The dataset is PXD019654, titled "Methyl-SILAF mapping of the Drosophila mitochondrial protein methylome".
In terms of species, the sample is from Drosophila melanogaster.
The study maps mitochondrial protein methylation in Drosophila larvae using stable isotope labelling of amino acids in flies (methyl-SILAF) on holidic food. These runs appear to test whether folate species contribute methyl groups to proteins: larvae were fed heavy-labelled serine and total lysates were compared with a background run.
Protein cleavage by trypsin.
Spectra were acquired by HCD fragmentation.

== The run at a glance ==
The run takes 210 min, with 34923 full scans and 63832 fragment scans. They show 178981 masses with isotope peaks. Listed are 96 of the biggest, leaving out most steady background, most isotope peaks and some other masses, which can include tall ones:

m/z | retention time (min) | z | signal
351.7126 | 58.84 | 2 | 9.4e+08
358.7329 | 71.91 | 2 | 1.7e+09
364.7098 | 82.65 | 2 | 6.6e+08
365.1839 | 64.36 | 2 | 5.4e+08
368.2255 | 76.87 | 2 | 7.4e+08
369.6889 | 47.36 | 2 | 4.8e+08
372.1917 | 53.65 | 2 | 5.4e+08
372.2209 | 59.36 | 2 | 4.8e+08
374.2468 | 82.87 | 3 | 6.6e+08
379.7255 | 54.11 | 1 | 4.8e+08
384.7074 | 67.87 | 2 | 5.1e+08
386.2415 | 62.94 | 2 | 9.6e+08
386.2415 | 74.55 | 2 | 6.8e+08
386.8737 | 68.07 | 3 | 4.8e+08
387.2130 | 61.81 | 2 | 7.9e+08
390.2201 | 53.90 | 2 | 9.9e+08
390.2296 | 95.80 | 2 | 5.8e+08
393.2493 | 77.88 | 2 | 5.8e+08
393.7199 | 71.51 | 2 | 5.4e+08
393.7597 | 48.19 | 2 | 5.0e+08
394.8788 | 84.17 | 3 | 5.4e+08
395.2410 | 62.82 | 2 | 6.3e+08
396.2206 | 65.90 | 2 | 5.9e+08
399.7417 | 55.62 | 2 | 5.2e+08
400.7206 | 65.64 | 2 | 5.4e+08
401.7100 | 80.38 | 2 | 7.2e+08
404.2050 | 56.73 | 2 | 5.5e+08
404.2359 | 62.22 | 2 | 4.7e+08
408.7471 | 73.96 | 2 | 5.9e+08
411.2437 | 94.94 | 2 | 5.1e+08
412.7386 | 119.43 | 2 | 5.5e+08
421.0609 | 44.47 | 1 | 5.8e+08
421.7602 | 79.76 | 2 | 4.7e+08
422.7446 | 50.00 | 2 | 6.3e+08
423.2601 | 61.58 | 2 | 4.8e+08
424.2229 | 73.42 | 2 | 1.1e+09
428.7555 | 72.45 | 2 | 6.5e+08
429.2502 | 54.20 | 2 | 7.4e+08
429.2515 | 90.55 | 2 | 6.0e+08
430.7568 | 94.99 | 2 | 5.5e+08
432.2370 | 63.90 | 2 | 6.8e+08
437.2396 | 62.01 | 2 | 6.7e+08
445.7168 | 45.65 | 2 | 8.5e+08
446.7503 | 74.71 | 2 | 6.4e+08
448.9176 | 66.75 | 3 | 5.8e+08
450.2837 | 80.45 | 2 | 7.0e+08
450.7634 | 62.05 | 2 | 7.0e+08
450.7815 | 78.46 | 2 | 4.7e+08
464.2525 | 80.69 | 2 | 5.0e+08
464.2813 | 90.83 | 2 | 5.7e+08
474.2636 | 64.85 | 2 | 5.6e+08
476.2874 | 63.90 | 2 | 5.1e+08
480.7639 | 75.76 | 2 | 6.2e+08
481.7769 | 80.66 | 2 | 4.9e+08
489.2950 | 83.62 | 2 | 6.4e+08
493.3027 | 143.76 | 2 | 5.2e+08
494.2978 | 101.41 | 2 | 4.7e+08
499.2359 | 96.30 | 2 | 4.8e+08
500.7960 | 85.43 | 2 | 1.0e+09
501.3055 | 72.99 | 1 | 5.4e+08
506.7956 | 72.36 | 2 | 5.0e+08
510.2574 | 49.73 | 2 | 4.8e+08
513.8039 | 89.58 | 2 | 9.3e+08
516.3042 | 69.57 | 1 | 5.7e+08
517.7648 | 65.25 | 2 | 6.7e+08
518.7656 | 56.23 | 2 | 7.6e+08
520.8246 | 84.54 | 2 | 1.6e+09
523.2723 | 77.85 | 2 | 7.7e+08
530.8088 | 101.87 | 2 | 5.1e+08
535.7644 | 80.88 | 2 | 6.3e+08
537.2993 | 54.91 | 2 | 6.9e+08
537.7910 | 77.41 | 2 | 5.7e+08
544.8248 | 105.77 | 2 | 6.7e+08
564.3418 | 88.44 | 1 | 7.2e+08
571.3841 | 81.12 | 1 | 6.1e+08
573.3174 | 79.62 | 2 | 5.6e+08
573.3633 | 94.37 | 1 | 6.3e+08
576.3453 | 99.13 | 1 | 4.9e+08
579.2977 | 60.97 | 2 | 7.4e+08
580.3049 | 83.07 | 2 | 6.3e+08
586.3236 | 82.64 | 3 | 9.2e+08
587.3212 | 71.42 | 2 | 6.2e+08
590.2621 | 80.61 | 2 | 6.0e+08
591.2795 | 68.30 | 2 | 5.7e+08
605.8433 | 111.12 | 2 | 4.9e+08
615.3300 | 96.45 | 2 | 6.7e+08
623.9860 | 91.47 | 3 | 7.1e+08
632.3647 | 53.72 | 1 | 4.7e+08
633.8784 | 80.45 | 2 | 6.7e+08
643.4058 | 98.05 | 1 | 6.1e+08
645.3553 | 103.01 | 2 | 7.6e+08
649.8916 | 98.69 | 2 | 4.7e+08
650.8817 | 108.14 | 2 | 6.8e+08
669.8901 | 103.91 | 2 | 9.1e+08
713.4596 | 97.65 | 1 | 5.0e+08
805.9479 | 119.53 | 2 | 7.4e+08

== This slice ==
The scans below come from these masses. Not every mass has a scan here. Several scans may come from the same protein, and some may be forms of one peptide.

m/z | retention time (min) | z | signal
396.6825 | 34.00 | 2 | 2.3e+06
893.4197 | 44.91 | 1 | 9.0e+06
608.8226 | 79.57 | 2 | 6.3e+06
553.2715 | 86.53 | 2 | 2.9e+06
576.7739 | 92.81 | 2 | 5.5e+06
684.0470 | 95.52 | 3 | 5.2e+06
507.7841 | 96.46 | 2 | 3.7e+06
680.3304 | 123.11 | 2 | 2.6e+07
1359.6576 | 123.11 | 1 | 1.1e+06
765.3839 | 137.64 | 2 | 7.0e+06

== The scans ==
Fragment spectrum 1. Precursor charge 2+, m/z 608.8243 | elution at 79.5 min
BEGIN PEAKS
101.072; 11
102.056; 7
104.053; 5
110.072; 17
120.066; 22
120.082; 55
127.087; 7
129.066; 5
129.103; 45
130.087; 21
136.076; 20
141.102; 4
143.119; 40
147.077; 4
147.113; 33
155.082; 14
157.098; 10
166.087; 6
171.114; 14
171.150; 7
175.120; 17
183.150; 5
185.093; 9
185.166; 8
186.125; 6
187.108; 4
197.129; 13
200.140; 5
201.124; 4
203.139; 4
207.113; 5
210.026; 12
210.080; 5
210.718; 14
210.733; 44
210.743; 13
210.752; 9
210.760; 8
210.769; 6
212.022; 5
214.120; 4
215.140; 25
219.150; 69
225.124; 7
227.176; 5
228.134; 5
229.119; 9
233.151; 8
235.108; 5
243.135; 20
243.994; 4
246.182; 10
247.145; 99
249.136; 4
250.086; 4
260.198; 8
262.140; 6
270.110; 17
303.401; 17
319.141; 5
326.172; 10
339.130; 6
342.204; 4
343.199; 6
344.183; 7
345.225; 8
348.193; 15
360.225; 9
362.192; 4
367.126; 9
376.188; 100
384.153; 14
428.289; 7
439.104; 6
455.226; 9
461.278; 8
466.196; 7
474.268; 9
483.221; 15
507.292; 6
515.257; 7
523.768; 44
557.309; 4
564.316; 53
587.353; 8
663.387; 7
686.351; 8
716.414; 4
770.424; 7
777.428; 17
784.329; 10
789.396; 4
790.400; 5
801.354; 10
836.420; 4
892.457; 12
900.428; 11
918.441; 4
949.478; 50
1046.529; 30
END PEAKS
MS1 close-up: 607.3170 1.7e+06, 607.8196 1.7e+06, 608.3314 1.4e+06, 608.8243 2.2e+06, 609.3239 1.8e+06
Possible peptides: {"AVPGDNVGFNVK": 0.99}
Annotation:
m/z 120.082: immonium F
m/z 129.103: y1-H2O
m/z 130.087: y1-NH3
m/z 143.119: a2
m/z 147.113: y1
m/z 171.114: b2
m/z 246.182: y2
m/z 270.110: internal PGD
m/z 319.141: internal GFN
m/z 343.199: y3-NH3
m/z 360.225: y3
m/z 384.153: internal PGDN
m/z 483.221: internal PGDNV
m/z 507.292: y4
m/z 515.257: y10-NH3^2+
m/z 523.768: y10^2+
m/z 564.316: y5
m/z 663.387: y6
m/z 777.428: y7
m/z 892.457: y8
m/z 949.478: y9
m/z 1046.529: y10

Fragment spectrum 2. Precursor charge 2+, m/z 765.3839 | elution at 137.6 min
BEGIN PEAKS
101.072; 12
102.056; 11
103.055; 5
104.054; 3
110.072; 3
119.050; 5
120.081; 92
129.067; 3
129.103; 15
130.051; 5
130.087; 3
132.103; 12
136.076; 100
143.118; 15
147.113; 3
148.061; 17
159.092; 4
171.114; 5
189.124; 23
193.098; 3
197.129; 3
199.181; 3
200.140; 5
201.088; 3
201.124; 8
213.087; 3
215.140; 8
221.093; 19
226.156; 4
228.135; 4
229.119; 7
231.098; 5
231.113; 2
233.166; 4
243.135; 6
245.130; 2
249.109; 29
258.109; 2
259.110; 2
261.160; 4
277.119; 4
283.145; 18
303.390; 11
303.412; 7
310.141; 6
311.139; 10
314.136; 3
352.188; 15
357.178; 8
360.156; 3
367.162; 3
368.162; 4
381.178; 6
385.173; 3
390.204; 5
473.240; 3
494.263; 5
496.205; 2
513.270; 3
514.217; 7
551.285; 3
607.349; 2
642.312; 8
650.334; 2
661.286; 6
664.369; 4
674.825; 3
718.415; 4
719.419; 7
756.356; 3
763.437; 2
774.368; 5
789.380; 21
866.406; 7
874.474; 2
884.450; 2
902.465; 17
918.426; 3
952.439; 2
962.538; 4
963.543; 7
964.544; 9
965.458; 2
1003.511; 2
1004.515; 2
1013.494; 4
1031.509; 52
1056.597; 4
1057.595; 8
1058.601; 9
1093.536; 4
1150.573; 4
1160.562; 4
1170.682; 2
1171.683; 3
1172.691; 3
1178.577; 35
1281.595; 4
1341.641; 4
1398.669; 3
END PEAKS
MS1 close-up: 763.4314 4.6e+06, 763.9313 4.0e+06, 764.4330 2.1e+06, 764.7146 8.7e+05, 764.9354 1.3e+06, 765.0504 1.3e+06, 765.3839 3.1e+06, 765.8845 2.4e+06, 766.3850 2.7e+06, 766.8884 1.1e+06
Possible peptides: {"KPTDAEFLEFYGL": 0.99}
Annotation:
m/z 102.056: immonium E
m/z 120.081: immonium F
m/z 132.103: y1
m/z 136.076: immonium Y
m/z 171.114: y2-H2O
m/z 189.124: y2
m/z 193.098: internal YG-CO
m/z 201.088: internal AE
m/z 215.140: internal LE-CO
m/z 221.093: internal YG
m/z 226.156: b2
m/z 233.166: internal FL-CO
m/z 243.135: internal LE
m/z 259.110: internal EF-H2O
m/z 261.160: internal FL
m/z 277.119: internal EF
m/z 283.145: internal FY-CO
m/z 311.139: internal FY
m/z 314.136: internal PTD
m/z 352.188: y3
m/z 368.162: internal FYG
m/z 385.173: internal PTDA
m/z 390.204: internal EFL
m/z 513.270: b5
m/z 514.217: internal PTDAE
m/z 642.312: b6
m/z 661.286: internal PTDAEF
m/z 789.380: b7
m/z 874.474: a8
m/z 884.450: b8-H2O
m/z 902.465: b8
m/z 1003.511: a9
m/z 1004.515: a9 M+1
m/z 1013.494: b9-H2O
m/z 1031.509: b9
m/z 1160.562: b10-H2O
m/z 1178.577: b10
m/z 1341.641: b11
m/z 1398.669: b12

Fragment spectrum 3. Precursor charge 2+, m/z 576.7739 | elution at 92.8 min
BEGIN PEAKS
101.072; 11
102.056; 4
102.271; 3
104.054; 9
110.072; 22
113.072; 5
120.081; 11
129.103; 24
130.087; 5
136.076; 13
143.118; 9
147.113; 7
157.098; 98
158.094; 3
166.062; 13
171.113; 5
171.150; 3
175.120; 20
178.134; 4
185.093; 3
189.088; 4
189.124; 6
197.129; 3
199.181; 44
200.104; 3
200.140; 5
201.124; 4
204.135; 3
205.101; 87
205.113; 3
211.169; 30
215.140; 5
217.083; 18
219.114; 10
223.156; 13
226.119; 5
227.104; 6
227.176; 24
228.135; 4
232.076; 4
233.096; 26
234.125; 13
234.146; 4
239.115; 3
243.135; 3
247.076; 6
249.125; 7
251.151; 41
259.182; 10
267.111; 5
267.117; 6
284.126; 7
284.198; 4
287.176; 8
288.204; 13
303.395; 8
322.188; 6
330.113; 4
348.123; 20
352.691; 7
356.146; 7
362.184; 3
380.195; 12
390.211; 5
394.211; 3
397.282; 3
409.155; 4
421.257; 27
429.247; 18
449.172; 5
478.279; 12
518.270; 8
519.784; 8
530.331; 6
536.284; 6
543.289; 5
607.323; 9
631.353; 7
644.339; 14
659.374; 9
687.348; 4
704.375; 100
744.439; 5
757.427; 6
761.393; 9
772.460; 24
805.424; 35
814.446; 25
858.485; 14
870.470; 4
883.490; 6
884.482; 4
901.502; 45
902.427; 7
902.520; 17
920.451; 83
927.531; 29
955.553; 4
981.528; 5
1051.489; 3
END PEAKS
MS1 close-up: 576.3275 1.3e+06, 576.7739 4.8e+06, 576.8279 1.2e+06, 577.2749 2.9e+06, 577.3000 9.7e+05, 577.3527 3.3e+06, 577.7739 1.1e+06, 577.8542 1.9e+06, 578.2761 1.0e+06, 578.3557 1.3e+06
Possible peptides: {"TMDTPADVFR": 0.99}
Annotation:
m/z 104.054: immonium M
m/z 120.081: immonium F
m/z 158.094: y1-NH3
m/z 175.120: y1
m/z 205.101: a2
m/z 233.096: b2
m/z 284.126: internal PAD
m/z 322.188: y2
m/z 330.113: b3-H2O
m/z 348.123: b3
m/z 352.691: y6^2+
m/z 394.211: y7-H2O^2+
m/z 421.257: y3
m/z 449.172: b4
m/z 518.270: y4-H2O
m/z 536.284: y4
m/z 607.323: y5
m/z 687.348: y6-NH3
m/z 704.375: y6
m/z 805.424: y7
m/z 920.451: y8
m/z 1051.489: y9
Likely co-fragmented peptide: YMNLLQGASR, charge 2, m/z 576.80; its peaks: y4 390.211, b3 409.155, y6 631.353, y7 744.439, y8 858.485

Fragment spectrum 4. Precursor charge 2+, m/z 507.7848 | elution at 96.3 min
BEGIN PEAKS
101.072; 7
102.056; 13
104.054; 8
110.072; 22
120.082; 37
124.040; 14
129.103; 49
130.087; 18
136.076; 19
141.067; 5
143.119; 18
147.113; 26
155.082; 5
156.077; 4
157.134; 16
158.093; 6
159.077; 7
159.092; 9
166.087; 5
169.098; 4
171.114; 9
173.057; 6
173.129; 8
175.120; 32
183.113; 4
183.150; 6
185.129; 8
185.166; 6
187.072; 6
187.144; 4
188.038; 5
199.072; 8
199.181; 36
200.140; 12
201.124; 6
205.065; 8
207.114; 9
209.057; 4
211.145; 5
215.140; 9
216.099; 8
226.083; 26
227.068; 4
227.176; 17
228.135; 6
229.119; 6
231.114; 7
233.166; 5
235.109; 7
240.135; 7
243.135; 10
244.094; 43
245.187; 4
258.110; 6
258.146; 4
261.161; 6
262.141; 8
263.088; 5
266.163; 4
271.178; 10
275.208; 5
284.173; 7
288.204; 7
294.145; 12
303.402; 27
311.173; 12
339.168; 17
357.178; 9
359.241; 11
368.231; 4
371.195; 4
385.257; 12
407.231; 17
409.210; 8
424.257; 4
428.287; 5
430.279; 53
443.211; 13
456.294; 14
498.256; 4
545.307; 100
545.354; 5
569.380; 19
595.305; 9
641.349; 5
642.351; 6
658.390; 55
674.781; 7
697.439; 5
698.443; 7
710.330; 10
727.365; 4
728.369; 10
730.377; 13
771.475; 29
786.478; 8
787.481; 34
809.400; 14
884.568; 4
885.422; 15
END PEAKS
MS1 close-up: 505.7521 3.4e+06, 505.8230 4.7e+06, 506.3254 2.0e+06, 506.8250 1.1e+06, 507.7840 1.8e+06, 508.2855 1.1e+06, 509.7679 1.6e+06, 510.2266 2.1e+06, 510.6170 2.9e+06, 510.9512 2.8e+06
Possible peptides: {"ENLIDAAIR": 0.99}
Annotation:
m/z 102.056: a1
m/z 158.093: y1-NH3
m/z 175.120: y1
m/z 216.099: a2
m/z 226.083: b2-H2O
m/z 227.068: b2-NH3
m/z 244.094: b2
m/z 258.110: internal DAA
m/z 271.178: y2-NH3
m/z 288.204: y2
m/z 339.168: b3-H2O
m/z 357.178: b3
m/z 359.241: y3
m/z 371.195: internal IDAA
m/z 430.279: y4
m/z 545.307: y5
m/z 658.390: y6
m/z 727.365: b7
m/z 771.475: y7

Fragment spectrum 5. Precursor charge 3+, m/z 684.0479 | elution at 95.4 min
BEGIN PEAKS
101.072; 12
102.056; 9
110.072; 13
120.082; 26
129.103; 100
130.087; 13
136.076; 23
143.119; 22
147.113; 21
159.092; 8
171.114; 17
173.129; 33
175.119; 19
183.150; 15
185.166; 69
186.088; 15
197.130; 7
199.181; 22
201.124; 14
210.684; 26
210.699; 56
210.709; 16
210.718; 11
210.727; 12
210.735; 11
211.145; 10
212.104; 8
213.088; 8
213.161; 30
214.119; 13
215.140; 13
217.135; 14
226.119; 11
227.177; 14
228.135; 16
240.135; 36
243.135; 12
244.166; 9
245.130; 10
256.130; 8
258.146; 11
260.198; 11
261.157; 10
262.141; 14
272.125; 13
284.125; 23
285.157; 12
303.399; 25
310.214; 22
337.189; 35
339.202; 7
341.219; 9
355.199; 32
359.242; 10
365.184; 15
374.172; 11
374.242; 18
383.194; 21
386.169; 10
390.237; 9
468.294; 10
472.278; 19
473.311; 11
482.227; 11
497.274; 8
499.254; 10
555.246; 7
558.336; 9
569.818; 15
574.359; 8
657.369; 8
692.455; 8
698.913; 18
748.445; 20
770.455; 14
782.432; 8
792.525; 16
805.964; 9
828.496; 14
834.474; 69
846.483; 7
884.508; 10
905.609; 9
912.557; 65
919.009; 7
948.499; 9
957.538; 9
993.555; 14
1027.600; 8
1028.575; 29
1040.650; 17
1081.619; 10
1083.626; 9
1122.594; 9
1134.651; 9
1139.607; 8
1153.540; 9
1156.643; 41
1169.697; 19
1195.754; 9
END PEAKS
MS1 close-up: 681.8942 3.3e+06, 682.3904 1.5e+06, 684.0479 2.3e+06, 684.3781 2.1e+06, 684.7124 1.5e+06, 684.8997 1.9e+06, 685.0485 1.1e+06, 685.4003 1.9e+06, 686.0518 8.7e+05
Possible peptides: {"[Gln->pyro-Glu]-QATVGDVNIEKPGALALKDK": 0.99}
Annotation:
m/z 101.072: immonium Q
m/z 102.056: immonium E
m/z 129.103: y1-H2O
m/z 130.087: y1-NH3
m/z 147.113: y1
m/z 226.119: internal PGA
m/z 240.135: internal TVG-H2O
m/z 256.130: a3
m/z 258.146: internal TVG
m/z 262.141: y2
m/z 272.125: internal VGD
m/z 284.125: b3
m/z 339.202: internal PGAL
m/z 355.199: a4
m/z 365.184: b4-H2O
m/z 383.194: b4
m/z 386.169: internal GDVN
m/z 390.237: y3
m/z 555.246: b6
m/z 574.359: y5
m/z 698.913: y13^2+
m/z 748.445: y14^2+
m/z 805.964: y15^2+
m/z 834.474: y16^2+
m/z 912.557: y9
m/z 1040.650: y10
m/z 1169.697: y11

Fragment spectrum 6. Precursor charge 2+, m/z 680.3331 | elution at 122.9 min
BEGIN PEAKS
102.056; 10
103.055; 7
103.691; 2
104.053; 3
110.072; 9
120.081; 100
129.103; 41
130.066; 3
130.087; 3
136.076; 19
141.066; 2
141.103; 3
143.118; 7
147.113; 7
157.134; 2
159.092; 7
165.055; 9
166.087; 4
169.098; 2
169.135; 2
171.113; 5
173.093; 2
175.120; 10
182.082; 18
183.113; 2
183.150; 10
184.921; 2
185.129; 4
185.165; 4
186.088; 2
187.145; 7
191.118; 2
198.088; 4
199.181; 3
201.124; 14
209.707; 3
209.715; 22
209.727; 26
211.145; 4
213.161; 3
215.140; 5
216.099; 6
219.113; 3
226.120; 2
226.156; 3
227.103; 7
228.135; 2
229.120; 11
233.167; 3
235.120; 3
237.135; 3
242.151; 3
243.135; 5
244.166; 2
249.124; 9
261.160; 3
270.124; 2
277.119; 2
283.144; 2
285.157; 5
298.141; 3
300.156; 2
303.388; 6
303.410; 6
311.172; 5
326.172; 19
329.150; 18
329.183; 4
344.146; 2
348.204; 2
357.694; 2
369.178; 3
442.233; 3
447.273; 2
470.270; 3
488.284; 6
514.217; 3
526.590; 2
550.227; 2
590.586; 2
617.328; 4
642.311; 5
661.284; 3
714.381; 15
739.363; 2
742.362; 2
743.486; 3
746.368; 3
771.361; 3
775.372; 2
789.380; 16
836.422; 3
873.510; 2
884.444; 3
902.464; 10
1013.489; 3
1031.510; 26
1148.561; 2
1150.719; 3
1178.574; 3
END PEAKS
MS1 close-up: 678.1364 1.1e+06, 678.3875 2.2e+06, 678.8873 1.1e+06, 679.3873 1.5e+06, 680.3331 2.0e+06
Compared with scan 2, this peptide measures about 170.10 Da lighter. Recurring here: that scan's b2, b6, b7, b8, b9 and b10. Moved by the same mass: that scan's y3 to 182.082 (y1 here).
Possible peptides: {"KPTDAEFLEFY": 0.99}
Annotation:
m/z 102.056: immonium E
m/z 120.081: immonium F
m/z 136.076: immonium Y
m/z 182.082: y1
m/z 226.156: b2
m/z 329.150: y2
m/z 442.233: b4
m/z 514.217: internal PTDAE
m/z 642.311: b6
m/z 661.284: internal PTDAEF
m/z 789.380: b7
m/z 902.464: b8
m/z 1013.489: b9-H2O
m/z 1031.510: b9
m/z 1178.574: b10

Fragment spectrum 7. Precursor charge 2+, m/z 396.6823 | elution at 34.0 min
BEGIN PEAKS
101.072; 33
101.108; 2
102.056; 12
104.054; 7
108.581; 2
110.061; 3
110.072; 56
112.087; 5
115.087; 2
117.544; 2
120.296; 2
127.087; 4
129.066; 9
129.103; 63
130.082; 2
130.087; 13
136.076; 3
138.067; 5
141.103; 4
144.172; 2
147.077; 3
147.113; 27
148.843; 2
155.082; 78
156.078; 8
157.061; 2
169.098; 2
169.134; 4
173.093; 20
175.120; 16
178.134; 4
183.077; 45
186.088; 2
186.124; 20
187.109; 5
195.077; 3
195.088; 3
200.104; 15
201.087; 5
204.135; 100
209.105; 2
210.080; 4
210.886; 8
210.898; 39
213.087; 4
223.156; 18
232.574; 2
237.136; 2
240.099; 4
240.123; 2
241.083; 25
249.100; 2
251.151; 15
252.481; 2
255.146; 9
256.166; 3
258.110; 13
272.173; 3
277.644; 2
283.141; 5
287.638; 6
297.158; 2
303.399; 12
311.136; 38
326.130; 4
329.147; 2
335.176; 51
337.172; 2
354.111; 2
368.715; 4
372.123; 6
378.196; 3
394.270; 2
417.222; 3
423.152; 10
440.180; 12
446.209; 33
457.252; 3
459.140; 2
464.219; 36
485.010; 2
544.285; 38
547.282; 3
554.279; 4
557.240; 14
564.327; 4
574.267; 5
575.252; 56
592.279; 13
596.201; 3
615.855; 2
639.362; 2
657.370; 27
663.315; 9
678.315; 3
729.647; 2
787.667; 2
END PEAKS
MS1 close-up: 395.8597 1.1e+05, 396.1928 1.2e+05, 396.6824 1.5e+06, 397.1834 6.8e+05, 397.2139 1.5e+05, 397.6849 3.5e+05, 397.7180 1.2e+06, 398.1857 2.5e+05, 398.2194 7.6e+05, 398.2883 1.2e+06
Possible peptides: {"EAQEMGK": 0.99}
Annotation:
m/z 101.072: immonium Q
m/z 101.108: immonium K
m/z 102.056: a1
m/z 104.054: immonium M
m/z 129.103: y1-H2O
m/z 130.087: y1-NH3
m/z 147.113: y1
m/z 173.093: a2
m/z 183.077: b2-H2O
m/z 186.124: y2-H2O
m/z 187.109: y2-NH3
m/z 200.104: internal AQ
m/z 201.087: b2
m/z 204.135: y2
m/z 240.099: internal QE-H2O
m/z 258.110: internal QE
m/z 287.638: y5-H2O^2+
m/z 311.136: b3-H2O
m/z 329.147: b3
m/z 335.176: y3
m/z 440.180: b4-H2O
m/z 446.209: y4-H2O
m/z 464.219: y4
m/z 574.267: y5-H2O
m/z 575.252: y5-NH3
m/z 592.279: y5
m/z 663.315: y6

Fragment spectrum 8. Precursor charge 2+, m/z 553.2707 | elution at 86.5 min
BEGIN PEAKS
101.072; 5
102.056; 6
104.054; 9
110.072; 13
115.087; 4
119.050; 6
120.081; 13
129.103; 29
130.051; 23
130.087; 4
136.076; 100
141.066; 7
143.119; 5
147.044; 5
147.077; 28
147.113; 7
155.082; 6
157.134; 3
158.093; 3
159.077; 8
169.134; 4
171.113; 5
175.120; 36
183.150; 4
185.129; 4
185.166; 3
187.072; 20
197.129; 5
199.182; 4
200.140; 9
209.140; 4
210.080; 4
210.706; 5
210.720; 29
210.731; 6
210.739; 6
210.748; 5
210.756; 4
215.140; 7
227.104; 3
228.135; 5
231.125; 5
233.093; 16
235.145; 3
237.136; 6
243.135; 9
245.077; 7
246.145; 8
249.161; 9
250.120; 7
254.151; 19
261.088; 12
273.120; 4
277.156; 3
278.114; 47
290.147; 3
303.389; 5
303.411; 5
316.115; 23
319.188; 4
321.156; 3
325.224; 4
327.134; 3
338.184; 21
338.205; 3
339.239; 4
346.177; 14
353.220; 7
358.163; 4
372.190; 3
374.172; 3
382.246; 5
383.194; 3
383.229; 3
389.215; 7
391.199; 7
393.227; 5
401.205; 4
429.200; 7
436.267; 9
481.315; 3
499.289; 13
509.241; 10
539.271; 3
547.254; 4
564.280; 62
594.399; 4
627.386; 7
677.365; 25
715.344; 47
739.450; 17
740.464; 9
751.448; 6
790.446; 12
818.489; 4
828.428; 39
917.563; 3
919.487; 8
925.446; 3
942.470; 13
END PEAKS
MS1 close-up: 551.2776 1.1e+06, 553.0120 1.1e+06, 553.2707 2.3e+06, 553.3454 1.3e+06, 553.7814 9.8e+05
Possible peptides: {"YNLYYVDR": 0.99}
Annotation:
m/z 136.076: immonium Y
m/z 158.093: y1-NH3
m/z 175.120: y1
m/z 250.120: a2
m/z 261.088: b2-NH3
m/z 273.120: y2-NH3
m/z 278.114: b2
m/z 290.147: y2
m/z 372.190: y3-NH3
m/z 374.172: b3-NH3
m/z 389.215: y3
m/z 391.199: b3
m/z 715.344: y5
m/z 828.428: y6
m/z 925.446: y7-NH3
m/z 942.470: y7
Likely co-fragmented peptide: ADELLPEYR, charge 2, m/z 553.28; its peaks: b2 187.072, b3 316.115, y2 338.184, b4 429.200, y4 564.280, y5 677.365, y6 790.446, y7 919.487

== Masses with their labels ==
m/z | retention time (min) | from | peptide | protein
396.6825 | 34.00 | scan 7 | EAQEMGK | eEF1alpha1 (or a close relative)
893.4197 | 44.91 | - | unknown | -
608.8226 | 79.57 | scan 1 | AVPGDNVGFNVK | eEF1alpha1
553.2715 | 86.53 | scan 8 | YNLYYVDR | GH03273p (Q961V9)
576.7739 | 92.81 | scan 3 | TMDTPADVFR | GH03273p (Q961V9)
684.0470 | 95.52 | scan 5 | [Gln->pyro-Glu]-QATVGDVNIEKPGALALKDK | IP16171p (B3LF68)
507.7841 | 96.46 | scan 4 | ENLIDAAIR | GH03273p (Q961V9)
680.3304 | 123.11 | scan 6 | KPTDAEFLEFY | IP16171p (B3LF68)
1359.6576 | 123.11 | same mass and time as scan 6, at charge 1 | KPTDAEFLEFY | IP16171p (B3LF68)
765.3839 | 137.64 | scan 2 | KPTDAEFLEFYGL | IP16171p (B3LF68)

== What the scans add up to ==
- Scans 1 and 7: 2 peptides of Elongation factor 1-alpha 1 (eEF1alpha1, P08736). These scans cover residues 45-51 and 302-313 of its 463 residues. 1 of the peptides could also come from a close relative.
- Scans 2, 5 and 6: 3 peptides of IP16171p (CG8628-RA, B3LF68). These scans cover residues 28-40 and 43-62 of its 95 residues.
- Scans 3, 4 and 8: 3 peptides of GH03273p (CG8128, Q961V9). These scans cover residues 59-68, 200-208 and 311-318 of its 330 residues.